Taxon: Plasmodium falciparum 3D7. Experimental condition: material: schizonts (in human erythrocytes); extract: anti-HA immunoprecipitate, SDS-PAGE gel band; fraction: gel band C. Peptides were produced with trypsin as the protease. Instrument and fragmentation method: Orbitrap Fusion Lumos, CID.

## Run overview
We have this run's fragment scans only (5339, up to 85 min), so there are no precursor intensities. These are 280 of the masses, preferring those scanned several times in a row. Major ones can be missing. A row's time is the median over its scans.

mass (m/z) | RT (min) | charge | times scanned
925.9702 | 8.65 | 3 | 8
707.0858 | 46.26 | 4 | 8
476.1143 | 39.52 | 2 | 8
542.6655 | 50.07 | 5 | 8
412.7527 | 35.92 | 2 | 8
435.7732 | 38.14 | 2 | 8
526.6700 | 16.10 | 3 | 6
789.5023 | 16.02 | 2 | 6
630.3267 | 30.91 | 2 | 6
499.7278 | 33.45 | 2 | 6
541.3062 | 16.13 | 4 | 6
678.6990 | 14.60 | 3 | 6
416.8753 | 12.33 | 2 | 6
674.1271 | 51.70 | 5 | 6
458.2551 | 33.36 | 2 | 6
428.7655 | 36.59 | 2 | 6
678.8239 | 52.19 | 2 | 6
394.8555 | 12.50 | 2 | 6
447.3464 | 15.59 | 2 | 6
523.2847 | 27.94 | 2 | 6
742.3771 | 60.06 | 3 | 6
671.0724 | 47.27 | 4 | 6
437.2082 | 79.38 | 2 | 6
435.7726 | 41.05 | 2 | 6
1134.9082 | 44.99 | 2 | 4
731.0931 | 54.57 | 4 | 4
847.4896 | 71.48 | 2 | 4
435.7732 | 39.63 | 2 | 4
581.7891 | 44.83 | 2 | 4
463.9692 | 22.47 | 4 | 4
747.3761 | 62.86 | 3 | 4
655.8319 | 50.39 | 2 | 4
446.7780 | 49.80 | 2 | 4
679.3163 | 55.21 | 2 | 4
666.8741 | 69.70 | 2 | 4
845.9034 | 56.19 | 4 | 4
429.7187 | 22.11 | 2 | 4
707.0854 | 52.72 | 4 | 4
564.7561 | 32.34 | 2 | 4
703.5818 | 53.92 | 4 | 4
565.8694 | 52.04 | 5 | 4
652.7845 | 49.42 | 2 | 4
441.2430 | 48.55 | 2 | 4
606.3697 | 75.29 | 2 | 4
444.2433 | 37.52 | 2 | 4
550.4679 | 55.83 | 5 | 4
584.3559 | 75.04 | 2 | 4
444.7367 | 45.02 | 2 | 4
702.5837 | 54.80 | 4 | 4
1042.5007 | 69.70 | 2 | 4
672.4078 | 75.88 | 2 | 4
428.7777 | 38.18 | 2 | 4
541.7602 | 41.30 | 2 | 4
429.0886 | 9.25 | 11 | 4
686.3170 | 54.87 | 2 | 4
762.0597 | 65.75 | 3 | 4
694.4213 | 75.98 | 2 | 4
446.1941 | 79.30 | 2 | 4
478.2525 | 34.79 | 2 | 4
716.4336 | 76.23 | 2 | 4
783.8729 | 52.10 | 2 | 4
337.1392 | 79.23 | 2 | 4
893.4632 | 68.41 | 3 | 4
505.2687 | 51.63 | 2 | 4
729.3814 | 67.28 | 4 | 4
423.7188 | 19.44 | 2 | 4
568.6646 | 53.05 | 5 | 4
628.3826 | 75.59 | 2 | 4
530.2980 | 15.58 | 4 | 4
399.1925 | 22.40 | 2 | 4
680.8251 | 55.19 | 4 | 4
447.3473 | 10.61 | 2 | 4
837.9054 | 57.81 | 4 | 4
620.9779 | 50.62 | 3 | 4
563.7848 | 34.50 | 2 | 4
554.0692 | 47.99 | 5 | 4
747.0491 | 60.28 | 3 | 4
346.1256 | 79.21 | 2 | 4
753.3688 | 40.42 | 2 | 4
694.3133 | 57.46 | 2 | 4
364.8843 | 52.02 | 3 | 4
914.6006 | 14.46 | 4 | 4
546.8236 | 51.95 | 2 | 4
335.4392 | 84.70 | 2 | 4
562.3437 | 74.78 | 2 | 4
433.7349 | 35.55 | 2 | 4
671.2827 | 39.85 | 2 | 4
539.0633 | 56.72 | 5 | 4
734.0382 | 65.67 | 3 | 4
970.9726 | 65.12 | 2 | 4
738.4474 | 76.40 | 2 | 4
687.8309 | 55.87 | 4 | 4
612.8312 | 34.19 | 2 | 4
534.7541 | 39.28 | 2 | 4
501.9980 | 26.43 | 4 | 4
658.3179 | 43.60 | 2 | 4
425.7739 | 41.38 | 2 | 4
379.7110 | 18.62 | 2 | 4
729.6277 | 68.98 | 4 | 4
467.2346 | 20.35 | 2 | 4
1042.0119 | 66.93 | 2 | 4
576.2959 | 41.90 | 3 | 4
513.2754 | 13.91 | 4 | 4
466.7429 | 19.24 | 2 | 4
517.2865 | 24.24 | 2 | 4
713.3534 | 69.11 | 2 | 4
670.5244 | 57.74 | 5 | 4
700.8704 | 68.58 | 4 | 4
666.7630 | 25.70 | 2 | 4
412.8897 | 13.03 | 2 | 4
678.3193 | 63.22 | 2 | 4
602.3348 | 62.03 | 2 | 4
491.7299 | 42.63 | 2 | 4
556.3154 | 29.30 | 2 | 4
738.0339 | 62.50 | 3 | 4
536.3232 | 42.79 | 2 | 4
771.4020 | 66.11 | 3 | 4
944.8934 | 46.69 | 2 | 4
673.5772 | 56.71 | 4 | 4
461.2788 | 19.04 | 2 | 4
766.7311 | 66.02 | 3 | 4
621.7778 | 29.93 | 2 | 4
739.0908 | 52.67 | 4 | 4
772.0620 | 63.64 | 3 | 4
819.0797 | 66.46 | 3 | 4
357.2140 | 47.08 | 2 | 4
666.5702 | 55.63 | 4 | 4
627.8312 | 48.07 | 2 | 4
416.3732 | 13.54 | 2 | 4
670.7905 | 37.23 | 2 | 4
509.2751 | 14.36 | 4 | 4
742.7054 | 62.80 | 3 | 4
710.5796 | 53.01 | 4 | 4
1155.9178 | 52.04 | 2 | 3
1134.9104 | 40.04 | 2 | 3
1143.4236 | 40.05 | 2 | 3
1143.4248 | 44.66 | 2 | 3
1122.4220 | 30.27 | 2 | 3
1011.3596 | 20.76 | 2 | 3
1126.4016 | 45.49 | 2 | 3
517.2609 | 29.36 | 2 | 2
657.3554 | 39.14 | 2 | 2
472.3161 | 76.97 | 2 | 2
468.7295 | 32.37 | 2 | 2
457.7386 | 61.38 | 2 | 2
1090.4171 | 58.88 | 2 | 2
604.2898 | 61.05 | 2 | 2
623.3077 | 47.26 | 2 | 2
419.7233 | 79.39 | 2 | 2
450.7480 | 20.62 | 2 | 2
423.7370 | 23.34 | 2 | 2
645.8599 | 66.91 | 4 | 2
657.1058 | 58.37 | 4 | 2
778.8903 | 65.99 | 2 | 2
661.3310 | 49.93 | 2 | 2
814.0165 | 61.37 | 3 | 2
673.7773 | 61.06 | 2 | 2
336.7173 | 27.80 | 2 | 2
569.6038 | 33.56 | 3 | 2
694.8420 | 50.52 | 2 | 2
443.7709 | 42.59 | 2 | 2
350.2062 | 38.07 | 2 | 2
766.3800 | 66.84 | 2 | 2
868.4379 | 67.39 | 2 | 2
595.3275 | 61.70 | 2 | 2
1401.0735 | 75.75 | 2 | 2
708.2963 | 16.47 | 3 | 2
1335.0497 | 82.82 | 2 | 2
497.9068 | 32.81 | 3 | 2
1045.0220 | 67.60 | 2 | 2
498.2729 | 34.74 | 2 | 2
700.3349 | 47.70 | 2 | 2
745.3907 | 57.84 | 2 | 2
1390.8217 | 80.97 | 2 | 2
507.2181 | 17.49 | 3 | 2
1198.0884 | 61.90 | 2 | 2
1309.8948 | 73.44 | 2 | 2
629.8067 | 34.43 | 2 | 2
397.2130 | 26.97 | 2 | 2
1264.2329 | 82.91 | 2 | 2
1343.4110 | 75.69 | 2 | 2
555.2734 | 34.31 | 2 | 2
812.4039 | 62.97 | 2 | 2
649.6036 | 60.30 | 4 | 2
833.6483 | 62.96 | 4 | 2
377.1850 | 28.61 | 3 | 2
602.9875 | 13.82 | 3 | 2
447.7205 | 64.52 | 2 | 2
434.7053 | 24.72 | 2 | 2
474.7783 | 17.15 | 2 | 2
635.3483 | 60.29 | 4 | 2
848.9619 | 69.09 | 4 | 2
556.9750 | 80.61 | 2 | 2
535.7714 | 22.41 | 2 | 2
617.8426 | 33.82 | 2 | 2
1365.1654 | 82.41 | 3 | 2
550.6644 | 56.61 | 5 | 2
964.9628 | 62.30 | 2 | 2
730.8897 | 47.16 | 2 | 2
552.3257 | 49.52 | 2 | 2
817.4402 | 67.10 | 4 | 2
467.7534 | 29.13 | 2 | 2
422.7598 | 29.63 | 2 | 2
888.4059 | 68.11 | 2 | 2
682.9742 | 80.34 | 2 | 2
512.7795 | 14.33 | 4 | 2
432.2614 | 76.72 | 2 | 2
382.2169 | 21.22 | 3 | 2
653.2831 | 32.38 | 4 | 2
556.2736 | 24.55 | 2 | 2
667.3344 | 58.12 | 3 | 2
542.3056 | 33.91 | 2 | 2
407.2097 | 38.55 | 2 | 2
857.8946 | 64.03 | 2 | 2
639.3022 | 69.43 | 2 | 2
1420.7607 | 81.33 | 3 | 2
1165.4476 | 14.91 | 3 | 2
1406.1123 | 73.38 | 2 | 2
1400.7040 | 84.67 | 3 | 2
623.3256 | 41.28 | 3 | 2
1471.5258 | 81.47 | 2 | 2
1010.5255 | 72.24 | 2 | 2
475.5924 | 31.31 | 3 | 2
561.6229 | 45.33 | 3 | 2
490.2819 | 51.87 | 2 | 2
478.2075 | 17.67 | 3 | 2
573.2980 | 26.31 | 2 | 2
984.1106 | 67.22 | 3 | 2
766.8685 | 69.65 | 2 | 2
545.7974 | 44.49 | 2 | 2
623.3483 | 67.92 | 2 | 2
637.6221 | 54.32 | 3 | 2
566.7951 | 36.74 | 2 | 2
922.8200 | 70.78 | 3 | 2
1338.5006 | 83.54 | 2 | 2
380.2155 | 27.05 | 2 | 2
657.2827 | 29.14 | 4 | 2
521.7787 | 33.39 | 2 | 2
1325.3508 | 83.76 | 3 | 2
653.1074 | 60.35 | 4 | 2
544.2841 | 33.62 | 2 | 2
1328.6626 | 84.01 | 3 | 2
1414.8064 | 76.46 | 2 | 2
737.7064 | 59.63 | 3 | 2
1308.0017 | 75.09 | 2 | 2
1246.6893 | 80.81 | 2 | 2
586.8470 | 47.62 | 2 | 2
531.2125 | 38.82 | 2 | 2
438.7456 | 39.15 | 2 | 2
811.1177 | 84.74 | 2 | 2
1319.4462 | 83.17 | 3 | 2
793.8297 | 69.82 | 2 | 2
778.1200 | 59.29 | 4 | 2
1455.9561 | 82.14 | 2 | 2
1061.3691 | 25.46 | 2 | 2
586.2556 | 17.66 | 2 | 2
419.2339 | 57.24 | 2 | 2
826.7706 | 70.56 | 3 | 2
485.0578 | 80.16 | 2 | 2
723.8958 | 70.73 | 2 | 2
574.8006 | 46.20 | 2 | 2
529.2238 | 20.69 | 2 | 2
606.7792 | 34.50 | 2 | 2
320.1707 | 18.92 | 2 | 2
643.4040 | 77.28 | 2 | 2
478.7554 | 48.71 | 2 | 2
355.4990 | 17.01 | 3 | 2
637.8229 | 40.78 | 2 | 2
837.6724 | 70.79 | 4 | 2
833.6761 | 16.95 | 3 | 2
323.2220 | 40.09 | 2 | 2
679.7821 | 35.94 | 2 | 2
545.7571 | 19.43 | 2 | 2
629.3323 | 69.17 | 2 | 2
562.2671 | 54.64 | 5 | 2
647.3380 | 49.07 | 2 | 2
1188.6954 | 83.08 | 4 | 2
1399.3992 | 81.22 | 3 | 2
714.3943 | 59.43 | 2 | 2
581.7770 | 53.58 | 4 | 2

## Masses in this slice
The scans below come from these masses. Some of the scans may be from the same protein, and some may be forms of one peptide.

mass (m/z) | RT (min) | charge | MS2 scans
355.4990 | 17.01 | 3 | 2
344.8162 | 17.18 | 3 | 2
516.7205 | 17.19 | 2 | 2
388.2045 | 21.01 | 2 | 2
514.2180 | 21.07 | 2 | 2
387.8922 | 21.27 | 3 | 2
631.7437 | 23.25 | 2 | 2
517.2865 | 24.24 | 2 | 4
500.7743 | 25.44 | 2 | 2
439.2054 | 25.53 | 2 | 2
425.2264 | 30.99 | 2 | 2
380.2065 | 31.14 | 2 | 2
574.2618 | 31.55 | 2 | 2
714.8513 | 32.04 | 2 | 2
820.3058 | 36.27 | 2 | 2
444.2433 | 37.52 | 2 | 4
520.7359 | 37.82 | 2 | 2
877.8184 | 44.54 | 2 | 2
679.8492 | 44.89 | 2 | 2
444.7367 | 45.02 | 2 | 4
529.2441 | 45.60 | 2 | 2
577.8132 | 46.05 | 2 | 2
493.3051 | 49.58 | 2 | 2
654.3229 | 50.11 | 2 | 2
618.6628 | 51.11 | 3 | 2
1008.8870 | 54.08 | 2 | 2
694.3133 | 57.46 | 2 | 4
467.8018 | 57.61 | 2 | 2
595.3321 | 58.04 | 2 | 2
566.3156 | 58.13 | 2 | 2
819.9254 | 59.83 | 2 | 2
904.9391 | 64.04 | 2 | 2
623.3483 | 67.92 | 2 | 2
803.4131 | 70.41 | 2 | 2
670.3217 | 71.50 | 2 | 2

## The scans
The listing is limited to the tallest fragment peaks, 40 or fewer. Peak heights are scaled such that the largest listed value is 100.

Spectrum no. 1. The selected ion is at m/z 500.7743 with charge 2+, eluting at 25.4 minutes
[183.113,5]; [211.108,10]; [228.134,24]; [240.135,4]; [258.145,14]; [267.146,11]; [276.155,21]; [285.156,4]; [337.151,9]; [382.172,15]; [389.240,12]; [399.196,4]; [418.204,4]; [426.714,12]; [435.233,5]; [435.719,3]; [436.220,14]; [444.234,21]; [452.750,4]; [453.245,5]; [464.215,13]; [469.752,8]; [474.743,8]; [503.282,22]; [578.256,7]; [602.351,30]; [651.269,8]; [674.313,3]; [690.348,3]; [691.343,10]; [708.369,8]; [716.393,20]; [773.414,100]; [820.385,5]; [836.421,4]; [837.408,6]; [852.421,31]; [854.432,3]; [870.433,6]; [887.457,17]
Rank 1: LNGNVNIEK
How sure: 99%
Assignments: 773.414 y7, 602.351 y5, 228.134 b2, 503.282 y4, 276.155 y2, 444.234 y8(2+), 716.393 y6, 887.457 y8, 382.172 b4-NH3, 258.145 y2-H2O, 389.240 y3, 267.146 b3-H2O, 211.108 b2-NH3, 708.369 b7-NH3, 837.408 b8-NH3, 870.433 y8-NH3, 285.156 b3, 836.421 b8-H2O, 399.196 b4, 435.719 y8-NH3(2+), 854.432 b8

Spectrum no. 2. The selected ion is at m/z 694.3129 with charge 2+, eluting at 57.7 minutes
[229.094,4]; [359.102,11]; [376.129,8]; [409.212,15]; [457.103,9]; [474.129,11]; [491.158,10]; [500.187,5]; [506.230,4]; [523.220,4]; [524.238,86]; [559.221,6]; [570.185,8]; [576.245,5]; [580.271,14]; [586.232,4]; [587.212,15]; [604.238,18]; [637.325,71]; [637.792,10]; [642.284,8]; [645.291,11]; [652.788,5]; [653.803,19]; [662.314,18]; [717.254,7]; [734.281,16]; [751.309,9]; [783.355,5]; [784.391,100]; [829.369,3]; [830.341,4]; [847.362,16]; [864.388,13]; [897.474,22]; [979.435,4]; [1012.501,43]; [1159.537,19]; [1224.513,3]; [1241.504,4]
Rank 1: NNM(+15.99)DLFIDM(+31.99)VK
How sure: 85%
Assignments: 784.391 y6, 524.238 y4, 637.325 y5, 1012.501 y8, 897.474 y7, 1159.537 y9, 662.314 p-CH4SO(2+), 604.238 b5, 847.362 b7-NH3, 734.281 b6-NH3, 587.212 b5-NH3, 409.212 y3, 580.271 y9(2+), 864.388 b7, 359.102 b3-NH3, 474.129 b4-NH3, 491.158 b4, 751.309 b6, 376.129 b3, 576.245 a5, 586.232 b5-H2O, 523.220 int. M(+15.99)DLF, 506.230 y4-H2O, 229.094 b2, 1241.504 b10

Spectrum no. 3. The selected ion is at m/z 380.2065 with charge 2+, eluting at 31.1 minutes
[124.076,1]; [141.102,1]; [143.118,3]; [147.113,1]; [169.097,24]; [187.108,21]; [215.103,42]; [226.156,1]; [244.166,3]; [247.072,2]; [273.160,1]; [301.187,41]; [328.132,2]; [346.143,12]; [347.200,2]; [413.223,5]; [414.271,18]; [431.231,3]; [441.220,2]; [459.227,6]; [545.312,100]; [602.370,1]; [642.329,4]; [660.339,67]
Rank 1: VDMLGPK
How sure: 99%
Assignments: 545.312 y5, 660.339 y6, 215.103 b2, 301.187 y3, 187.108 a2, 414.271 y4, 346.143 b3, 459.227 b4, 642.329 y6-H2O, 431.231 a4, 244.166 y2, 328.132 b3-H2O, 441.220 b4-H2O, 247.072 int. DM, 273.160 y5(2+), 147.113 y1, 226.156 y2-H2O

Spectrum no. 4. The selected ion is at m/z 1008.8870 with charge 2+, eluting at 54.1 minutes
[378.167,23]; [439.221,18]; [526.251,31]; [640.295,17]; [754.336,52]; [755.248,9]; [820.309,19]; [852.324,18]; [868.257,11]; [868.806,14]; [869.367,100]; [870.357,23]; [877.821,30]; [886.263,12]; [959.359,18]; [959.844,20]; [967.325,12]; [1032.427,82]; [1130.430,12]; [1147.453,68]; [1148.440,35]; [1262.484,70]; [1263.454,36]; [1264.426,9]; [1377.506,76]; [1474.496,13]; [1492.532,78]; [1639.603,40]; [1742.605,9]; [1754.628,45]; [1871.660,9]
Rank 1: VYDFDDDDYDNNSYEK
How sure: 99%
Assignments: 869.367 y7, 1032.427 y8, 1492.532 y12, 1377.506 y11, 1262.484 y10, 1147.453 y9, 754.336 y6, 1754.628 y14, 1639.603 y13, 526.251 y4, 877.821 y14(2+), 378.167 b3, 820.309 y13(2+), 959.359 y15(2+), 439.221 y3, 640.295 y5, 868.806 y14-H2O(2+), 1474.496 b12-NH3, 1130.430 y9-NH3, 967.325 b8-H2O

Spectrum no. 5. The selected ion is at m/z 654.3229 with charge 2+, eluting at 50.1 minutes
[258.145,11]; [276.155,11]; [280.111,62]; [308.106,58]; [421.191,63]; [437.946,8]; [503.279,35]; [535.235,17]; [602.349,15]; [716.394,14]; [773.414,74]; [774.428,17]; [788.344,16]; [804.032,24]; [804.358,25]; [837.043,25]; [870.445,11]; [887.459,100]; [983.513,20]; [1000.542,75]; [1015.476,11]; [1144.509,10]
Relative to scan 1, this peptide measures about 307.10 Da heavier. Recurring here: scan 1's y2, y4, y5, y6, y7 and y8. Shifted by that mass: scan 1's b2 to 535.235 (b4 here).
Rank 1: C(+57.02)FLNGNVNIEK
How sure: 99%
Assignments: 887.459 y8, 1000.542 y9, 773.414 y7, 421.191 b3, 280.111 a2, 308.106 b2, 503.279 y4, 983.513 y9-NH3, 535.235 b4, 788.344 b7-NH3, 602.349 y5, 716.394 y6, 1015.476 b9-NH3, 276.155 y2, 258.145 y2-H2O, 1144.509 b10-NH3

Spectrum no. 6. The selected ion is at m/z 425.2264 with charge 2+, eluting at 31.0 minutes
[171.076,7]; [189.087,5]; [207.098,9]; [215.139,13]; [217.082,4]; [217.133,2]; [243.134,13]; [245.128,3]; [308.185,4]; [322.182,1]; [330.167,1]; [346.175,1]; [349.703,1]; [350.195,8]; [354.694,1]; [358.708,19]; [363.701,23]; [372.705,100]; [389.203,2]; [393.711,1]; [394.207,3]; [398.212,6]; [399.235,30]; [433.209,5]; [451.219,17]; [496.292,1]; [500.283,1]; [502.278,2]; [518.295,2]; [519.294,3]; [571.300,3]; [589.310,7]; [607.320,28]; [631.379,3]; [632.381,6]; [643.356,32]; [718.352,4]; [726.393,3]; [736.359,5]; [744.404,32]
Rank 1: LERPFTS
How sure: 99%
Assignments: 372.705 b6(2+), 643.356 b5, 744.404 b6, 399.235 b3, 607.320 y5, 363.701 b6-H2O(2+), 451.219 y4, 215.139 a2, 243.134 b2, 207.098 y2, 589.310 y5-H2O, 736.359 y6, 433.209 y4-H2O, 189.087 y2-H2O, 718.352 y6-H2O, 245.128 int. PF, 726.393 b6-H2O, 217.133 int. PF-CO, 502.278 int. RPFT, 322.182 b5(2+), 496.292 b4, 346.175 int. PFT

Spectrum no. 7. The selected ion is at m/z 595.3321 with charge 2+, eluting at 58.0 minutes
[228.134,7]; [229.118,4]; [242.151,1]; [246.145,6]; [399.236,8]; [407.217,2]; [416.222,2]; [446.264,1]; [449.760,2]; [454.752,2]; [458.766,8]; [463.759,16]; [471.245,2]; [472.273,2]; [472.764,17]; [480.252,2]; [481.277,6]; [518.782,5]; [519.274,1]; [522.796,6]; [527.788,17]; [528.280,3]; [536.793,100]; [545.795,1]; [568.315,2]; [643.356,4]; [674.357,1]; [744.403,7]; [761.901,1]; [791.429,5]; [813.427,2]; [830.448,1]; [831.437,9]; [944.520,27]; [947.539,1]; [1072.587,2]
Relative to scan 6, this peptide measures about 340.21 Da heavier. Shared peaks include scan 6's b3, b5 and b6. Moved by the same mass: that scan's y4 to 791.429 (y7 here), y5 to 947.539 (y8 here).
Rank 1: LERPFTSIQV
How sure: 99%
Assignments: 536.793 b9(2+), 944.520 b8, 527.788 b9-H2O(2+), 472.764 b8(2+), 463.759 b8-H2O(2+), 831.437 b7, 399.236 b3, 228.134 y2-H2O, 744.403 b6, 246.145 y2, 791.429 y7, 229.118 y2-NH3, 643.356 b5, 528.280 b9-NH3(2+), 813.427 b7-H2O, 407.217 b7-H2O(2+), 1072.587 b9, 416.222 b7(2+), 446.264 y4, 242.151 int. IQ, 947.539 y8

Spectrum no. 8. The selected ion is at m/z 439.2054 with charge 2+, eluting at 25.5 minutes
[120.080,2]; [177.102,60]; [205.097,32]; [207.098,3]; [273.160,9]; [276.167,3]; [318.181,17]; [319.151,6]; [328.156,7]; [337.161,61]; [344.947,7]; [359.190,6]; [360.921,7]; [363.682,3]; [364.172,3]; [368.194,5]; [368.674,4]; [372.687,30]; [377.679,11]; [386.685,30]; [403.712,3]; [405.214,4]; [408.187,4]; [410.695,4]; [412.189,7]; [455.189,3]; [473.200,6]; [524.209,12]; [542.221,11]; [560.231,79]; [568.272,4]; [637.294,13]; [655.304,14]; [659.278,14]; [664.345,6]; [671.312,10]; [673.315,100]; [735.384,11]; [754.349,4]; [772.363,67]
Rank 1: GFISHETS
How sure: 99%
Assignments: 673.315 y6, 560.231 y5, 772.363 b7, 337.161 y6(2+), 177.102 a2, 205.097 b2, 386.685 b7(2+), 318.181 b3, 655.304 y6-H2O, 542.221 y5-H2O, 377.679 b7-H2O(2+), 671.312 b6, 328.156 y6-H2O(2+), 473.200 y4, 405.214 b4, 754.349 b7-H2O, 410.695 y7(2+), 455.189 y4-H2O, 207.098 y2, 120.080 immonium F

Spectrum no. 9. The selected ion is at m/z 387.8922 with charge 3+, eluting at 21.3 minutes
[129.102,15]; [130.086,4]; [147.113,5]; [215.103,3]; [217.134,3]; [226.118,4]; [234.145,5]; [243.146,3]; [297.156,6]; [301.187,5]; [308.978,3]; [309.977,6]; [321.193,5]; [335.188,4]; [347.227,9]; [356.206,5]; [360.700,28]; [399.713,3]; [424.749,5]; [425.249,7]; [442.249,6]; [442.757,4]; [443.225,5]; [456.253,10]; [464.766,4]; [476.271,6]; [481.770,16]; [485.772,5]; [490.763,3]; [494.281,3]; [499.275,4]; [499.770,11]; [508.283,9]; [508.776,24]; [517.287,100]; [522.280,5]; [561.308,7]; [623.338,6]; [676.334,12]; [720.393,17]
Rank 1: KANKPFEISK
How sure: 99%
Assignments: 517.287 y9(2+), 360.700 y6(2+), 508.776 y9-NH3(2+), 720.393 y6, 481.770 y8(2+), 129.102 y1-H2O, 499.770 b9-NH3(2+), 456.253 b8-NH3(2+), 508.283 b9(2+), 347.227 y3, 425.249 b4-NH3, 476.271 y4, 623.338 y5, 297.156 b3-NH3, 147.113 y1, 234.145 y2, 424.749 y7(2+), 464.766 b8(2+), 130.086 y1-NH3, 335.188 b6-NH3(2+), 499.275 b9-H2O(2+), 243.146 int. NK, 399.713 b7-NH3(2+)

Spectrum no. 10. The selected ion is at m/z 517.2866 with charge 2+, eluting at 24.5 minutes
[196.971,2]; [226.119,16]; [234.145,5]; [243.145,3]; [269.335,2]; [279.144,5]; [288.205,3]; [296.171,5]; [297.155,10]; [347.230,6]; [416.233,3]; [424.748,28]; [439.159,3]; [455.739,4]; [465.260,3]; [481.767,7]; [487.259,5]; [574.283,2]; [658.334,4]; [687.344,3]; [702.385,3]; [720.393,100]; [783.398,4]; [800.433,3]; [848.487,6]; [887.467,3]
Relative to scan 9, this peptide measures about 128.10 Da lighter. Shared peaks include that scan's y2, y3, y6, y7(2+) and y8(2+).
Rank 1: ANKPFEISK
How sure: 99%
Assignments: 720.393 y6, 424.748 y7(2+), 297.155 b3-NH3, 481.767 y8(2+), 848.487 y7, 347.230 y3, 234.145 y2, 296.171 b3-H2O, 783.398 b7-NH3, 800.433 b7, 416.233 y7-NH3(2+), 887.467 b8, 687.344 b6, 702.385 y6-H2O, 243.145 int. NK, 574.283 int. PFEIS

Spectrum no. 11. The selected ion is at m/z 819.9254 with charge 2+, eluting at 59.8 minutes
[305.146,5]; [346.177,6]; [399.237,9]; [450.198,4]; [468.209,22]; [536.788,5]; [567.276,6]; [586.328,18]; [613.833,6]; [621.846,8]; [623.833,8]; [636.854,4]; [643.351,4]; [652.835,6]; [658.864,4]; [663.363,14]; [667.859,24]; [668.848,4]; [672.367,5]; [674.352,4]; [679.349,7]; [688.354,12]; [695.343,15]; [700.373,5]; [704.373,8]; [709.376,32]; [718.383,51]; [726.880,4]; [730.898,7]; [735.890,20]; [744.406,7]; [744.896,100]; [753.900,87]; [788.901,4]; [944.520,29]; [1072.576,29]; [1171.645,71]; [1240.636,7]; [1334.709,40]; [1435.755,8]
Compared with scan 7, the neutral mass is about 449.19 Da heavier. Recurring here: scan 7's b3, b5, b6, b8, b9 and b9(2+). Moved by the same mass: that scan's y2 to 695.343 (y6 here).
Rank 1: LERPFTSIQVYTAN
How sure: 99%
Assignments: 744.896 b13-H2O(2+), 753.900 b13(2+), 1171.645 b10, 718.383 b12(2+), 1334.709 b11, 709.376 b12-H2O(2+), 1072.576 b9, 944.520 b8, 667.859 b11(2+), 468.209 y4, 586.328 b10(2+), 695.343 y6, 399.237 b3, 1435.755 b12, 744.406 b6, 567.276 y5, 346.177 int. PFT, 305.146 y3, 536.788 b9(2+), 450.198 y4-H2O, 674.352 int. PFTSIQ, 643.351 b5

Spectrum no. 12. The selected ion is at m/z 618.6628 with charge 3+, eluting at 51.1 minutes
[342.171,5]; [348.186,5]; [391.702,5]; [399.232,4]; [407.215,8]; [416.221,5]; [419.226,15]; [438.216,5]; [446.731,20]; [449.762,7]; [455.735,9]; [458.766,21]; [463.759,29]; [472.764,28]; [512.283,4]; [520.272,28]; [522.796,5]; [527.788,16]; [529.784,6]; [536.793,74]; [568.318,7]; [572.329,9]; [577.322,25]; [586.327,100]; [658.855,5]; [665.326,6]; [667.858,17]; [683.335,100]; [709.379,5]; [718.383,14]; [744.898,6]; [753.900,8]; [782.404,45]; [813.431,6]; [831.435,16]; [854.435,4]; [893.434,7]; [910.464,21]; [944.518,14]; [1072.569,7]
Relative to scan 11, the neutral mass is about 215.13 Da heavier. The peaks in common include scan 11's b3, b8, b9, b9(2+), b10(2+), b11(2+), b12(2+) and b13(2+). Moved by the same mass: that scan's y3 to 520.272 (y5 here), y4 to 683.335 (y6 here), y5 to 782.404 (y7 here), y6 to 910.464 (y8 here).
Rank 1: LERPFTSIQVYTANSK
How sure: 99%
Assignments: 683.335 y6, 586.327 b10(2+), 536.793 b9(2+), 782.404 y7, 463.759 b8-H2O(2+), 472.764 b8(2+), 520.272 y5, 577.322 b10-H2O(2+), 910.464 y8, 446.731 y8-H2O(2+), 667.858 b11(2+), 527.788 b9-H2O(2+), 831.435 b7, 419.226 y4, 944.518 b8, 718.383 b12(2+), 455.735 y8(2+), 753.900 b13(2+), 407.215 b7-H2O(2+), 1072.569 b9, 893.434 y8-NH3, 665.326 y6-H2O, 744.898 b13-H2O(2+), 813.431 b7-H2O, 342.171 y6(2+), 391.702 y7(2+), 348.186 y3, 709.379 b12-H2O(2+), 658.855 b11-H2O(2+), 416.221 b7(2+), 854.435 b15(2+), 399.232 b3

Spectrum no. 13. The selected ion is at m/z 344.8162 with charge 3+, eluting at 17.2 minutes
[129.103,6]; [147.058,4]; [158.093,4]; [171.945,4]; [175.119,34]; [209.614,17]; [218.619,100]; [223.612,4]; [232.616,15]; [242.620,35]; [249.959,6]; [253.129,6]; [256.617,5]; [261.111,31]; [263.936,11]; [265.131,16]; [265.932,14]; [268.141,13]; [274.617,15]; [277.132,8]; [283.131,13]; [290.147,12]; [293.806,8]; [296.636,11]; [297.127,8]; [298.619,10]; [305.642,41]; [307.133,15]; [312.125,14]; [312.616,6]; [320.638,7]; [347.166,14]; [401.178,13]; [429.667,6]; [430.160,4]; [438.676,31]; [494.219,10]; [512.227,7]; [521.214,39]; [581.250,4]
Rank 1: GVHSMC(+71.04)GDR
How sure: 90%
Assignments: 521.214 y4, 175.119 y1, 438.676 y7(2+), 261.111 y4(2+), 347.166 y3, 290.147 y2, 494.219 b5-H2O, 512.227 b5, 129.103 a2, 429.667 b8(2+), 256.617 b5(2+), 158.093 y1-NH3, 430.160 y7-NH3(2+)

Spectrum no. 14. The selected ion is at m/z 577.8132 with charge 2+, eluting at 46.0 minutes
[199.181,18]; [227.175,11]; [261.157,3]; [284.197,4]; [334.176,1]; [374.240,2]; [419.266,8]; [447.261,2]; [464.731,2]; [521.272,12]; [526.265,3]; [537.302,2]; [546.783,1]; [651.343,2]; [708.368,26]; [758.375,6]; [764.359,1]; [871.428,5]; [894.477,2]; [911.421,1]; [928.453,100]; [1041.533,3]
Rank 1: IIGYGNYINK
How sure: 99%
Assignments: 928.453 y8, 708.368 y6, 199.181 a2, 521.272 y9(2+), 227.175 b2, 419.266 a4, 871.428 y7, 284.197 b3, 1041.533 y9, 261.157 y2, 447.261 b4, 651.343 y5, 464.731 y8(2+), 374.240 y3, 894.477 b8, 537.302 y4, 334.176 int. IGY, 911.421 y8-NH3, 764.359 b7-NH3

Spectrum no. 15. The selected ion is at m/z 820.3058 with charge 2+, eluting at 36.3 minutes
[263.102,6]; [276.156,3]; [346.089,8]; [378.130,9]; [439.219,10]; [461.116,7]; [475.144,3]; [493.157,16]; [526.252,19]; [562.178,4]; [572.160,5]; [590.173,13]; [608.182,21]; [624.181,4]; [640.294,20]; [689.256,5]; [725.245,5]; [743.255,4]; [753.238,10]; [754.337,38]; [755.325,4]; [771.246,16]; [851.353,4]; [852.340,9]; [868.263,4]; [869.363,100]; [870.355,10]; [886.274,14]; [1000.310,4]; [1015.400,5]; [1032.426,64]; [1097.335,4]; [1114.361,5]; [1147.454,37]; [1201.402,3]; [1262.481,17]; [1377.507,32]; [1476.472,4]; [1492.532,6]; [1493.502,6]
Compared with scan 4, this peptide measures about 377.16 Da lighter. Recurring here: scan 4's y5, y6, y7, y8, y9, y10, y11 and y12. Moved by the same mass, divided by the ion's charge: that scan's y14(2+) to 689.256 (y11(2+) here).
Rank 1: FDDDDYDNNSYEK
How sure: 99%
Assignments: 869.363 y7, 1032.426 y8, 754.337 y6, 1147.454 y9, 1377.507 y11, 608.182 b5, 640.294 y5, 526.252 y4, 1262.481 y10, 771.246 b6, 493.157 b4, 886.274 b7, 590.173 b5-H2O, 439.219 y3, 753.238 b6-H2O, 378.130 b3, 852.340 y7-NH3, 346.089 int. DDD, 461.116 int. DDDD, 1493.502 b12, 263.102 b2, 1492.532 y12, 1114.361 b9, 1015.400 y8-NH3, 689.256 y11(2+), 868.263 b7-H2O, 1097.335 b9-NH3, 1000.310 b8, 743.255 a6, 1476.472 b12-NH3, 851.353 y7-H2O, 1201.402 b10, 276.156 y2, 475.144 b4-H2O

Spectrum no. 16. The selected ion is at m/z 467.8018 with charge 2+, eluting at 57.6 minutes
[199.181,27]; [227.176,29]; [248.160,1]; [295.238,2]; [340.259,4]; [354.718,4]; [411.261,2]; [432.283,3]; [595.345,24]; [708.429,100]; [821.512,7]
Rank 1: ILIYALTK
How sure: 98%
Assignments: 708.429 y6, 227.176 b2, 199.181 a2, 595.345 y5, 821.512 y7, 354.718 y6(2+), 340.259 b3, 432.283 y4, 411.261 y7(2+), 248.160 y2

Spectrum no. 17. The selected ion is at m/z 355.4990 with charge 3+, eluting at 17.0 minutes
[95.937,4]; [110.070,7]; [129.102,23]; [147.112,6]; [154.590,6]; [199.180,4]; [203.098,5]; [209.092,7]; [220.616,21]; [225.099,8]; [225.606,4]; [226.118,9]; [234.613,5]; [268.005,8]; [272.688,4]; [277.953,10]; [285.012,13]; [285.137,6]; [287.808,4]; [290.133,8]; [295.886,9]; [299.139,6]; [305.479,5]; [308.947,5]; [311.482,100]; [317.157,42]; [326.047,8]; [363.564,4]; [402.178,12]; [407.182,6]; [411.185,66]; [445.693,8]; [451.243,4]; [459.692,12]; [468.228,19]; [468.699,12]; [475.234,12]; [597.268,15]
Rank 1: DKSHEC(+71.04)FK
How sure: 60%
Assignments: 411.185 y6(2+), 317.157 y7(3+), 129.102 y1-H2O, 468.228 b4, 597.268 b5, 459.692 b7(2+), 402.178 y6-H2O(2+), 475.234 y7(2+), 226.118 b2-H2O, 290.133 b5-H2O(2+), 110.070 immonium H, 299.139 b5(2+), 147.112 y1, 234.613 b4(2+), 225.606 b4-H2O(2+)

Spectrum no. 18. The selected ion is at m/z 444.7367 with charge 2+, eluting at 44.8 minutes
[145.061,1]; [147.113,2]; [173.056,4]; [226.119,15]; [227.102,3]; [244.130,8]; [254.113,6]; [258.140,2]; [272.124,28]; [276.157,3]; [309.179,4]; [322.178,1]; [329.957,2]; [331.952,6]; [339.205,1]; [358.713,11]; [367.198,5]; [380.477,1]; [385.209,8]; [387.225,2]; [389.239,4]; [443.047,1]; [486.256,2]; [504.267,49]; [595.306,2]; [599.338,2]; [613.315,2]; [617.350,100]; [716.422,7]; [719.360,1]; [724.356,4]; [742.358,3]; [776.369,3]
Rank 1: N(+0.98)GVIDLEK
How sure: 99%
Assignments: 617.350 y5, 504.267 y4, 272.124 b3, 358.713 y6(2+), 385.209 b4, 244.130 a3, 716.422 y6, 254.113 b3-H2O, 367.198 b4-H2O, 389.239 y3, 309.179 y5(2+), 173.056 b2, 724.356 b7-H2O, 742.358 b7, 276.157 y2, 613.315 b6, 147.113 y1, 595.306 b6-H2O, 387.225 y7(2+), 486.256 y4-H2O, 599.338 y5-H2O, 145.061 a2

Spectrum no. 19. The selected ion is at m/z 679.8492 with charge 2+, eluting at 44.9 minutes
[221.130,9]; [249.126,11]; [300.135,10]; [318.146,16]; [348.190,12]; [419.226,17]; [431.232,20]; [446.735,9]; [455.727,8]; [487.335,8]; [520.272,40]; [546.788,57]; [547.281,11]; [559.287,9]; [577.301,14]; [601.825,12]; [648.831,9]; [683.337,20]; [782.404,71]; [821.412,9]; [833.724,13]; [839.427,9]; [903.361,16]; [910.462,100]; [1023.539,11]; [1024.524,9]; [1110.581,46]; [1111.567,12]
Relative to scan 12, the neutral mass is about 495.28 Da lighter. The peaks in common include scan 12's y3, y4, y5, y6, y7, y8 and y8(2+). Shifted by that mass: that scan's b9 to 577.301 (b5 here).
Rank 1: FTSIQVYTANSK
How sure: 99%
Assignments: 910.462 y8, 782.404 y7, 546.788 y10-H2O(2+), 1110.581 y10, 520.272 y5, 683.337 y6, 431.232 b4-H2O, 419.226 y4, 318.146 b3-H2O, 577.301 b5, 348.190 y3, 1023.539 y9, 249.126 b2, 547.281 y10-NH3(2+), 821.412 b7-H2O, 559.287 b5-H2O, 446.735 y8-H2O(2+), 839.427 b7, 221.130 a2, 455.727 y8(2+)

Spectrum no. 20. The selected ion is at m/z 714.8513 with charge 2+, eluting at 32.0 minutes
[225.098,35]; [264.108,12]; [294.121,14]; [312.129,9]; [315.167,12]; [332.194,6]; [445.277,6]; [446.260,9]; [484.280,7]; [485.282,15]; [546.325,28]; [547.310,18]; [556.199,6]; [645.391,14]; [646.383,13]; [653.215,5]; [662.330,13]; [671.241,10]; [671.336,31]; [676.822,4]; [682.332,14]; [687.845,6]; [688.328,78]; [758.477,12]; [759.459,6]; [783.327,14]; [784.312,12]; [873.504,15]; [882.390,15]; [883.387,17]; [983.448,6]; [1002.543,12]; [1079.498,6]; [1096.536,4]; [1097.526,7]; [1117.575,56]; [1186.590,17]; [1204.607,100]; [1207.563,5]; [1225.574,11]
Rank 1: SHSDEN(+0.98)IVTLQGK
How sure: 65%
Runners-up: SHSDENIVTLQ(+0.98)GK (confidence 20%)
These differ only in where the modification sits.
Assignments (top candidate): 1204.607 y11, 1117.575 y10, 225.098 b2, 671.336 y12(2+), 546.325 y5, 1186.590 y11-H2O, 883.387 b8, 873.504 y8, 294.121 b3-H2O, 645.391 y6, 662.330 y12-H2O(2+), 758.477 y7, 784.312 b7, 1002.543 y9, 315.167 y3-NH3, 1225.574 b11, 312.129 b3, 332.194 y3, 1079.498 b10-H2O, 556.199 b5, 445.277 y4, 1207.563 b11-H2O, 653.215 b6-H2O

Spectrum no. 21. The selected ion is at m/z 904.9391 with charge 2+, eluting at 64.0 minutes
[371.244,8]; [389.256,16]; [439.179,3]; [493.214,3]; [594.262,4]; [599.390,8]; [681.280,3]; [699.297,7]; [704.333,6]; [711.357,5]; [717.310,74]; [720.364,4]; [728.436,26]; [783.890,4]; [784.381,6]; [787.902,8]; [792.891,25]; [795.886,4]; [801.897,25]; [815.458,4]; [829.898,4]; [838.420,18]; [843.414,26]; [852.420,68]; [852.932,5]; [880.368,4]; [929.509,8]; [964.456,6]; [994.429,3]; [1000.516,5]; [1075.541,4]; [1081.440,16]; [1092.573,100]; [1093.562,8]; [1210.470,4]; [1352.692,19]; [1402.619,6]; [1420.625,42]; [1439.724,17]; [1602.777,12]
Rank 1: KFLPLESNYPYSYTS
How sure: 99%
Assignments: 1092.573 b9, 717.310 y6, 852.420 b14(2+), 1420.625 y12, 843.414 b14-H2O(2+), 728.436 b6, 792.891 b13-H2O(2+), 801.897 b13(2+), 1352.692 b11, 1439.724 b12, 389.256 b3, 1081.440 y9, 1602.777 b13, 371.244 b3-H2O, 599.390 b5, 929.509 b8, 699.297 y6-H2O, 1402.619 y12-H2O, 711.357 b12-H2O(2+), 815.458 b7, 1075.541 b9-NH3, 720.364 b12(2+), 880.368 y7, 439.179 y4-H2O

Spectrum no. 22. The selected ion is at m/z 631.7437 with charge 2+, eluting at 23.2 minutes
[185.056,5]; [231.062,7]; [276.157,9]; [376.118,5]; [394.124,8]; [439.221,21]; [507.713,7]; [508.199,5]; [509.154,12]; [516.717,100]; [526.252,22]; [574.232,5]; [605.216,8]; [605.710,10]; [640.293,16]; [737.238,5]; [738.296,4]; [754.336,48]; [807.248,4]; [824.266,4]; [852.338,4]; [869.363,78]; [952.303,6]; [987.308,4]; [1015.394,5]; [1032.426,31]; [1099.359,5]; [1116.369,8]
Compared with scan 15, this peptide measures about 377.12 Da lighter. Shared peaks include that scan's y2, y3, y4, y5, y6, y7 and y8. Moved by the same mass: that scan's b5 to 231.062 (b2 here), b6 to 394.124 (b3 here), b7 to 509.154 (b4 here), b9 to 737.238 (b6 here), b10 to 824.266 (b7 here).
Rank 1: DDYDNNSYEK
How sure: 99%
Assignments: 516.717 y8(2+), 869.363 y7, 754.336 y6, 1032.426 y8, 526.252 y4, 439.221 y3, 640.293 y5, 509.154 b4, 276.157 y2, 394.124 b3, 1116.369 b9, 231.062 b2, 507.713 y8-H2O(2+), 737.238 b6, 508.199 y8-NH3(2+), 1099.359 b9-NH3, 574.232 y9(2+), 376.118 b3-H2O, 1015.394 y8-NH3, 852.338 y7-NH3, 807.248 b7-NH3, 824.266 b7

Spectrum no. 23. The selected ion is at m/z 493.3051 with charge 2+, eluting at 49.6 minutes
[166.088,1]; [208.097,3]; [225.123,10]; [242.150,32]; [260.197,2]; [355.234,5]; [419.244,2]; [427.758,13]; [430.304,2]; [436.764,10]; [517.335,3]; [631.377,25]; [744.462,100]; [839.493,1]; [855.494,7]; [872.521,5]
Rank 1: IQINSGLLK
How sure: 99%
Assignments: 744.462 y7, 242.150 b2, 631.377 y6, 427.758 y8-H2O(2+), 436.764 y8(2+), 225.123 b2-NH3, 855.494 y8-NH3, 872.521 y8, 355.234 b3, 517.335 y5, 260.197 y2, 430.304 y4, 839.493 b8

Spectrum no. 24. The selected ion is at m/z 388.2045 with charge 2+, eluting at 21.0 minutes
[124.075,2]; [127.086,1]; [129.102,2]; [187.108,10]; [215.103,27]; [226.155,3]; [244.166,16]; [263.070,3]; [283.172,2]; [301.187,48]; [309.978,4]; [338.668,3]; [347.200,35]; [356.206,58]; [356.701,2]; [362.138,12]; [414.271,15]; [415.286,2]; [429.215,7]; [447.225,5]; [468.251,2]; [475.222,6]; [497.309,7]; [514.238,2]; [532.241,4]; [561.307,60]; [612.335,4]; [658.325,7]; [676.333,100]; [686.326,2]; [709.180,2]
Against scan 3, the neutral mass is about 16.00 Da heavier. The peaks in common include scan 3's b2, y2, y3 and y4. Shifted by that mass: that scan's b3 to 362.138, b4 to 475.222, y5 to 561.307, y6 to 676.333.
Rank 1: VDM(+15.99)LGPK
How sure: 99%
Assignments: 676.333 y6, 561.307 y5, 356.206 p-CH4SO(2+), 301.187 y3, 215.103 b2, 244.166 y2, 414.271 y4, 362.138 b3, 187.108 a2, 658.325 y6-H2O, 497.309 y5-CH4SO, 475.222 b4, 447.225 a4, 532.241 b5, 612.335 y6-CH4SO, 226.155 y2-H2O, 338.668 y6(2+), 263.070 int. DM(+15.99), 129.102 y1-H2O, 514.238 b5-H2O

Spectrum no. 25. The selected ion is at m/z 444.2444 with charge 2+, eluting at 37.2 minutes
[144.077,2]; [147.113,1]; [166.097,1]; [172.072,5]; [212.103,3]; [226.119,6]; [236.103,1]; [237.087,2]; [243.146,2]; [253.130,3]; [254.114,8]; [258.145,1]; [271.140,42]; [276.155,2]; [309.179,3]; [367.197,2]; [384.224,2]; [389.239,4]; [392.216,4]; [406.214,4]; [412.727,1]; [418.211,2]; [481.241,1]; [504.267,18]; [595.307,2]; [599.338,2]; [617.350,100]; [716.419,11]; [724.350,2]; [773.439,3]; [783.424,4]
Compared with scan 18, the neutral mass is about 0.98 Da lighter. The peaks in common include that scan's y1, y2, y3, y4, y5, y5(2+) and y6. Shifted by that mass: scan 18's b2 to 172.072, b3 to 271.140, b4 to 384.224.
Rank 1: NGVIDLEK
How sure: 99%
Assignments: 617.350 y5, 271.140 b3, 504.267 y4, 716.419 y6, 254.114 b3-NH3, 172.072 b2, 389.239 y3, 773.439 y7, 253.130 b3-H2O, 309.179 y5(2+), 384.224 b4, 367.197 b4-NH3, 243.146 a3, 276.155 y2, 724.350 b7-NH3, 599.338 y5-H2O, 595.307 b6-NH3, 144.077 a2, 147.113 y1, 481.241 b5-H2O, 258.145 y2-H2O

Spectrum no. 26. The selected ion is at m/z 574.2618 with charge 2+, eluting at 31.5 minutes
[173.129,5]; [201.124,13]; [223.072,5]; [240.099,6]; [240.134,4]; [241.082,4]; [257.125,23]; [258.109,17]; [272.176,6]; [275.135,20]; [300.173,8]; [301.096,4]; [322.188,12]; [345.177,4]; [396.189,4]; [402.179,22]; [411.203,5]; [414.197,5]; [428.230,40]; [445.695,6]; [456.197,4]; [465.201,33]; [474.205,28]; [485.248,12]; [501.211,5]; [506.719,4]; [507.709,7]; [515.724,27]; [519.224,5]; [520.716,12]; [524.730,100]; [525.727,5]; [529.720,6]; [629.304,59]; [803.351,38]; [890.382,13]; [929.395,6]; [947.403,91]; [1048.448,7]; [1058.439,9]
Rank 1: VTGSC(+71.04)GSYFR
How sure: 90%
Assignments: 524.730 y9(2+), 947.403 y8, 629.304 y5, 803.351 y6, 465.201 y8-H2O(2+), 474.205 y8(2+), 515.724 y9-H2O(2+), 402.179 y6(2+), 890.382 y7, 201.124 b2, 322.188 y2, 485.248 y3, 1048.448 y9, 445.695 y7(2+), 929.395 y8-H2O, 519.224 b5, 501.211 b5-H2O, 173.129 a2, 345.177 b4, 240.134 b3-H2O

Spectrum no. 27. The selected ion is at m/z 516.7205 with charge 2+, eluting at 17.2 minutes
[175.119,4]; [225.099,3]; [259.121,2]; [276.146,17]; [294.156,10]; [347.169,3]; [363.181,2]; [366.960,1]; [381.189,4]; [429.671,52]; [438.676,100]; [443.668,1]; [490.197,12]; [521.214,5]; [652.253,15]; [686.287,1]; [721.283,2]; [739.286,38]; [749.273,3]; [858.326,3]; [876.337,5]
The same neutral mass as scan 13, at another charge and at about the same time. Recurring here: scan 13's b8(2+), y1, y3, y4 and y7(2+).
Rank 1: GVHSMC(+71.04)GDR
How sure: 90%
Assignments: 438.676 y7(2+), 429.671 b8(2+), 739.286 y6, 276.146 b3-H2O, 652.253 y5, 294.156 b3, 521.214 y4, 876.337 y7, 175.119 y1, 381.189 b4, 858.326 b8, 347.169 y3, 225.099 int. HS, 363.181 b4-H2O, 721.283 y6-H2O

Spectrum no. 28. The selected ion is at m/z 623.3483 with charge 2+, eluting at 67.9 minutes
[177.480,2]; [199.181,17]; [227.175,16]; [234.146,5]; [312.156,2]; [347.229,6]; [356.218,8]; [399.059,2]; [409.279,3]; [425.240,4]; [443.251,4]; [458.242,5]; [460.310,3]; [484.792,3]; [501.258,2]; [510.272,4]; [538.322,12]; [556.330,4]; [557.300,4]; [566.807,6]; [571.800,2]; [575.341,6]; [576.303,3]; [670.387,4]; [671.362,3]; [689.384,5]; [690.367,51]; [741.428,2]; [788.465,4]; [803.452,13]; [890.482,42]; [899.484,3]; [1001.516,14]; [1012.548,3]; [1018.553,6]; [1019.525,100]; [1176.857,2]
Rank 1: LIESIDN(+0.98)ILSK
How sure: 99%
Assignments: 1019.525 y9, 690.367 y6, 890.482 y8, 199.181 a2, 227.175 b2, 1001.516 y9-H2O, 803.452 y7, 538.322 b5-H2O, 356.218 b3, 347.229 y3, 575.341 y5, 566.807 y10(2+), 234.146 y2, 510.272 y9(2+), 425.240 b4-H2O, 443.251 b4, 556.330 b5, 671.362 b6, 1012.548 b9, 460.310 y4, 501.258 y9-H2O(2+)

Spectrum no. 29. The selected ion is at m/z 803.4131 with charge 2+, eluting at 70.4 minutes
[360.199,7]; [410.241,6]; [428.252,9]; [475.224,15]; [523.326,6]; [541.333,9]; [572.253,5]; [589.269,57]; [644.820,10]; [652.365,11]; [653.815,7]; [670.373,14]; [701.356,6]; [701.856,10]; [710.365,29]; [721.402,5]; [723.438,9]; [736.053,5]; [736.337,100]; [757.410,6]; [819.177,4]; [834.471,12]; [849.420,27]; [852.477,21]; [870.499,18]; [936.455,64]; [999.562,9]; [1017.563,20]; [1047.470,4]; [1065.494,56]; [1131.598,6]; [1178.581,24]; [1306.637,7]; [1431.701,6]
Rank 1: SVIQLESLFNDNAR
How sure: 99%
Assignments: 736.337 y6, 936.455 y8, 589.269 y5, 1065.494 y9, 710.365 y12(2+), 849.420 y7, 1178.581 y10, 852.477 b8-H2O, 1017.563 b9, 870.499 b8, 475.224 y4, 670.373 b6, 652.365 b6-H2O, 701.856 y12-NH3(2+), 644.820 y11-H2O(2+), 541.333 b5, 428.252 b4, 360.199 y3, 1306.637 y11, 653.815 y11(2+), 523.326 b5-H2O, 757.410 b7, 1131.598 b10, 410.241 b4-H2O, 1431.701 b13, 701.356 y12-H2O(2+)

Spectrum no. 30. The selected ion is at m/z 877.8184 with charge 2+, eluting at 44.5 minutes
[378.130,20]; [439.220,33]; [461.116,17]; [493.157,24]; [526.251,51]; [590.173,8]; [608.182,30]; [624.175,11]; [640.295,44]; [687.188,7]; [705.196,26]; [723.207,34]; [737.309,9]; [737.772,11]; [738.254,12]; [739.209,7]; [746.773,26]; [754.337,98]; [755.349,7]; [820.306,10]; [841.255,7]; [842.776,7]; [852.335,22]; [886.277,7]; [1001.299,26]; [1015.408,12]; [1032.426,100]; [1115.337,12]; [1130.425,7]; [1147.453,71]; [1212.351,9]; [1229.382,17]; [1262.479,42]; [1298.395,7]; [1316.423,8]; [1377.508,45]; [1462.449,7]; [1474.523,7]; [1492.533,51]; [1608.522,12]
Relative to scan 15, this peptide measures about 115.03 Da heavier. The peaks in common include that scan's y4, y5, y6, y8, y9, y10, y11 and y12. Moved by the same mass: that scan's b2 to 378.130 (b3 here), b3 to 493.157 (b4 here), b4 to 608.182 (b5 here), b5 to 723.207 (b6 here), b6 to 886.277 (b7 here).
Rank 1: DFDDDDYDNNSYEK
How sure: 99%
Assignments: 1032.426 y8, 754.337 y6, 1147.453 y9, 526.251 y4, 1492.533 y12, 1377.508 y11, 640.295 y5, 1262.479 y10, 723.207 b6, 439.220 y3, 608.182 b5, 705.196 b6-H2O, 1001.299 b8, 746.773 y12(2+), 493.157 b4, 852.335 y7-NH3, 378.130 b3, 1229.382 b10, 461.116 int. DDDD, 738.254 y12-NH3(2+), 1115.337 b9, 1608.522 b13, 1015.408 y8-NH3, 737.772 y12-H2O(2+), 820.306 y13(2+), 737.309 y6-NH3, 1212.351 b10-NH3, 1316.423 b11, 590.173 b5-H2O, 1298.395 b11-H2O, 1462.449 b12-NH3, 1130.425 y9-NH3, 886.277 b7, 1474.523 y12-H2O

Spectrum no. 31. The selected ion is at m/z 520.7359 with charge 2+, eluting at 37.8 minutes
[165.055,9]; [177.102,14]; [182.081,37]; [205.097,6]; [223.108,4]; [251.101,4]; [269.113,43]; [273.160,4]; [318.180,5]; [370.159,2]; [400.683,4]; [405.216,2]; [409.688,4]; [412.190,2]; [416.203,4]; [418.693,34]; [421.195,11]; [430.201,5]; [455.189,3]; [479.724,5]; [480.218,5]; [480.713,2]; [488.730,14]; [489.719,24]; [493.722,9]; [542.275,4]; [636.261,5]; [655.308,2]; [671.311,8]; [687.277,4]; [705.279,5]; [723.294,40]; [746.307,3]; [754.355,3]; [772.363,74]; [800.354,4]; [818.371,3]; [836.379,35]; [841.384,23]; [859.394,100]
Against scan 8, this peptide measures about 163.06 Da heavier. The peaks in common include scan 8's b2, b3, b4, b6 and b7. Shifted by that mass, divided by the ion's charge: scan 8's y2 to 370.159 (y3 here), y4 to 636.261 (y5 here), y5 to 723.294 (y6 here), y6 to 836.379 (y7 here), y6(2+) to 418.693 (y7(2+) here).
Rank 1: GFISHETSY
How sure: 99%
Assignments: 859.394 b8, 772.363 b7, 269.113 y2, 723.294 y6, 182.081 y1, 836.379 y7, 418.693 y7(2+), 841.384 b8-H2O, 177.102 a2, 421.195 b8-H2O(2+), 671.311 b6, 205.097 b2, 318.180 b3, 430.201 b8(2+), 636.261 y5, 705.279 y6-H2O, 409.688 y7-H2O(2+), 251.101 y2-H2O, 542.275 b5, 754.355 b7-H2O, 455.189 int. SHET, 818.371 y7-H2O, 405.216 b4, 370.159 y3

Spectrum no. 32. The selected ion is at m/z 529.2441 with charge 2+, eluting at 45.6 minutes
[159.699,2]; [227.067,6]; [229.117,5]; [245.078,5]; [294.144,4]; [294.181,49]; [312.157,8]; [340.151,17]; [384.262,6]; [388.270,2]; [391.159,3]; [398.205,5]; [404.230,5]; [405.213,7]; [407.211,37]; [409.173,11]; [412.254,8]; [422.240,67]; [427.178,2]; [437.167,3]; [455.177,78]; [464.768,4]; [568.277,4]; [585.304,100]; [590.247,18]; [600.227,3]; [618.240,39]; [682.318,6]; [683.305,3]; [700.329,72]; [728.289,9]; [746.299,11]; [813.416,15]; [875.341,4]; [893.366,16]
Rank 1: EDLDYQFK
How sure: 99%
Assignments: 585.304 y4, 455.177 b4-H2O, 700.329 y5, 422.240 y3, 294.181 y2, 618.240 b5-H2O, 407.211 y6(2+), 340.151 b3-H2O, 893.366 b7-H2O, 813.416 y6, 746.299 b6-H2O, 405.213 y3-NH3, 227.067 b2-H2O, 682.318 y5-H2O, 404.230 y3-H2O, 245.078 b2, 398.205 y6-H2O(2+), 229.117 int. DL, 568.277 y4-NH3, 683.305 y5-NH3

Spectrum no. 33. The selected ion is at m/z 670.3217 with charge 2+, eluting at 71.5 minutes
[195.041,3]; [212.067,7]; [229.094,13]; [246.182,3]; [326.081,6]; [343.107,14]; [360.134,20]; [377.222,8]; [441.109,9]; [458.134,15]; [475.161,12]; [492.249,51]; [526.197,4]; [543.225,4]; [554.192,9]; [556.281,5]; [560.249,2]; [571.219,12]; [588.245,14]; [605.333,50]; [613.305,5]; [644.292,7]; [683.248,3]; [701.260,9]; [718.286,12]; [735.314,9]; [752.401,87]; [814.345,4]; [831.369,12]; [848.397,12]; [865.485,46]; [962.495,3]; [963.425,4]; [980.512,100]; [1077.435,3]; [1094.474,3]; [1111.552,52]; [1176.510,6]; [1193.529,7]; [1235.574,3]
Compared with scan 2, this peptide measures about 47.98 Da lighter. Shared peaks include scan 2's b2. Shifted by that mass, divided by the ion's charge: scan 2's b10 to 1193.529, y9 to 1111.552, y9(2+) to 556.281.
Rank 1: NNMDLFIDMVK
How sure: 99%
Assignments: 980.512 y8, 752.401 y6, 1111.552 y9, 492.249 y4, 605.333 y5, 865.485 y7, 360.134 b3, 458.134 b4-NH3, 588.245 b5, 343.107 b3-NH3, 229.094 b2, 831.369 b7-NH3, 571.219 b5-NH3, 848.397 b7, 475.161 b4, 718.286 b6-NH3, 735.314 b6, 377.222 y3, 1193.529 b10, 212.067 b2-NH3, 1176.510 b10-NH3, 613.305 y10(2+), 556.281 y9(2+), 963.425 b8, 1094.474 b9, 246.182 y2, 962.495 y8-H2O, 1077.435 b9-NH3, 560.249 a5

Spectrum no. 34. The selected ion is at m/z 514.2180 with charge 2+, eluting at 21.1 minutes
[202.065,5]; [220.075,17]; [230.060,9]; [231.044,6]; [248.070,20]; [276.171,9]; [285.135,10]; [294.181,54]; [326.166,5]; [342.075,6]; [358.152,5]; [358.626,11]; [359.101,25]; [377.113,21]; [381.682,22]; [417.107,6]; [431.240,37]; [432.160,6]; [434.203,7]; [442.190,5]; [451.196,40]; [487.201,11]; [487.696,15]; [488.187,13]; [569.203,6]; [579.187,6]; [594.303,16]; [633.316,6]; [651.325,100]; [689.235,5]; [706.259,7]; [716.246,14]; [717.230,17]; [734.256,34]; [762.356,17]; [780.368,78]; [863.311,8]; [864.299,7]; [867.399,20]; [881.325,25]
Rank 1: C(+57.02)SEGYHFK
How sure: 99%
Assignments: 651.325 y5, 780.368 y6, 294.181 y2, 431.240 y3, 734.256 b6, 359.101 b3-H2O, 881.325 b7, 381.682 y6-H2O(2+), 377.113 b3, 248.070 b2, 867.399 y7, 762.356 y6-H2O, 220.075 a2, 594.303 y4, 716.246 b6-H2O, 358.626 b6-H2O(2+), 285.135 int. HF, 276.171 y2-H2O, 230.060 b2-H2O, 863.311 b7-H2O, 434.203 y7(2+), 706.259 a6, 432.160 b7-H2O(2+), 579.187 b5-H2O, 326.166 y5(2+), 358.152 int. GYH

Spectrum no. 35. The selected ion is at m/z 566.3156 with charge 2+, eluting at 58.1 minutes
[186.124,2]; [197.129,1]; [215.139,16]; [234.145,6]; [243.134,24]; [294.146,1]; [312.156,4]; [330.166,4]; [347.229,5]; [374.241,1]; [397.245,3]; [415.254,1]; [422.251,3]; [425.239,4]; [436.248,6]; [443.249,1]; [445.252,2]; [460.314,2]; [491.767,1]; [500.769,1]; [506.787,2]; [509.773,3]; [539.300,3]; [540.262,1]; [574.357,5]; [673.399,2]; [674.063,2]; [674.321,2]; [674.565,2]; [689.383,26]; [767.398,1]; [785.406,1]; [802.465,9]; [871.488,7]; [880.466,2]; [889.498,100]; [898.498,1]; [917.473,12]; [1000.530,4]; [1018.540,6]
Against scan 28, the neutral mass is about 114.07 Da lighter. Shared peaks include that scan's y2, y3 and y4. Moved by the same mass, divided by the ion's charge: that scan's y7 to 689.383 (y6 here), y10(2+) to 509.773 (y9(2+) here).
Rank 1: IESIDNILSK
How sure: 99%
Assignments: 889.498 y8, 689.383 y6, 243.134 b2, 215.139 a2, 802.465 y7, 871.488 y8-H2O, 1018.540 y9, 234.145 y2, 436.248 y8-H2O(2+), 574.357 y5, 347.229 y3, 330.166 b3, 312.156 b3-H2O, 425.239 b4-H2O, 1000.530 y9-H2O, 509.773 y9(2+), 460.314 y4, 445.252 y8(2+), 415.254 a4, 767.398 b7-H2O, 540.262 b5-H2O, 785.406 b7, 500.769 y9-H2O(2+), 443.249 b4

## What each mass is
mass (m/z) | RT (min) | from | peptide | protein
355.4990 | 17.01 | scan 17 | DKSHEC(+71.04)FK (uncertain) | SERA6, if the peptide is right
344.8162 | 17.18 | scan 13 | GVHSMC(+71.04)GDR | SERA6
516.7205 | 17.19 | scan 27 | GVHSMC(+71.04)GDR | SERA6
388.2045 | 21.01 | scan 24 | VDM(+15.99)LGPK | SERA6
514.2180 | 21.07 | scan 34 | C(+57.02)SEGYHFK | SERA6
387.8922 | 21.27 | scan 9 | KANKPFEISK | SERA6
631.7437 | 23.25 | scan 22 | DDYDNNSYEK | SERA6
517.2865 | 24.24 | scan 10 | ANKPFEISK | SERA6
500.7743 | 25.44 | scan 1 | LNGNVNIEK | SERA6
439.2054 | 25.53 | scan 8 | GFISHETS | SERA6
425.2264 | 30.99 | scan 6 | LERPFTS | SERA6
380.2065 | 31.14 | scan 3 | VDMLGPK | SERA6
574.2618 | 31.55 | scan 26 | VTGSC(+71.04)GSYFR | SERA6
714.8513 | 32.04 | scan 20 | SHSDEN(+0.98)IVTLQGK (site uncertain) | SERA6
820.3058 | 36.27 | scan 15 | FDDDDYDNNSYEK | SERA6
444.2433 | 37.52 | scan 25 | NGVIDLEK | SERA6
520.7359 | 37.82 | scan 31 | GFISHETSY | SERA6
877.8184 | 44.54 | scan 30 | DFDDDDYDNNSYEK | SERA6
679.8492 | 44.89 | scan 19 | FTSIQVYTANSK | SERA6
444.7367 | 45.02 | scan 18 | N(+0.98)GVIDLEK | SERA6
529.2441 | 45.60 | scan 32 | EDLDYQFK | SERA6
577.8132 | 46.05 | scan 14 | IIGYGNYINK | SERA6
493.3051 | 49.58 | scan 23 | IQINSGLLK | SERA6
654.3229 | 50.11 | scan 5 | C(+57.02)FLNGNVNIEK | SERA6
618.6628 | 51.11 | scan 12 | LERPFTSIQVYTANSK | SERA6
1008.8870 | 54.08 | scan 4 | VYDFDDDDYDNNSYEK | SERA6
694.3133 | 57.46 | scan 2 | NNM(+15.99)DLFIDM(+31.99)VK | SERA6
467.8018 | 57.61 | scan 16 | ILIYALTK | SERA6
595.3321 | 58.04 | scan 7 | LERPFTSIQV | SERA6
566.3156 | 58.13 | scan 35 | IESIDNILSK | SERA6
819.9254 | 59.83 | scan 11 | LERPFTSIQVYTAN | SERA6
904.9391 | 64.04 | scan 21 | KFLPLESNYPYSYTS | SERA6
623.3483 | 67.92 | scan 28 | LIESIDN(+0.98)ILSK | SERA6
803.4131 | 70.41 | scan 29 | SVIQLESLFNDNAR | SERA6
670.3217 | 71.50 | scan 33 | NNMDLFIDMVK | SERA6

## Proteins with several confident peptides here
- Scans 1, 2, 3, 4, 5, 6, 7, 8, 9, 10, 11, 12, 13, 14, 15, 16, 18, 19, 20, 21, 22, 23, 24, 25, 26, 27, 28, 29, 30, 31, 32, 33, 34 and 35: 30 peptides of Serine-repeat antigen protein 6 (SERA6, Q9TY96). These scans cover residues 171-179, 186-195, 202-209, 211-224, 237-244, 282-297, 323-333, 380-390, 394-403, 409-416, 456-468, 563-578, 590-597, 701-715, 750-758, 761-771, 798-806, 814-823 and 849-855 of its 1031 residues. Scan 17 may belong here too.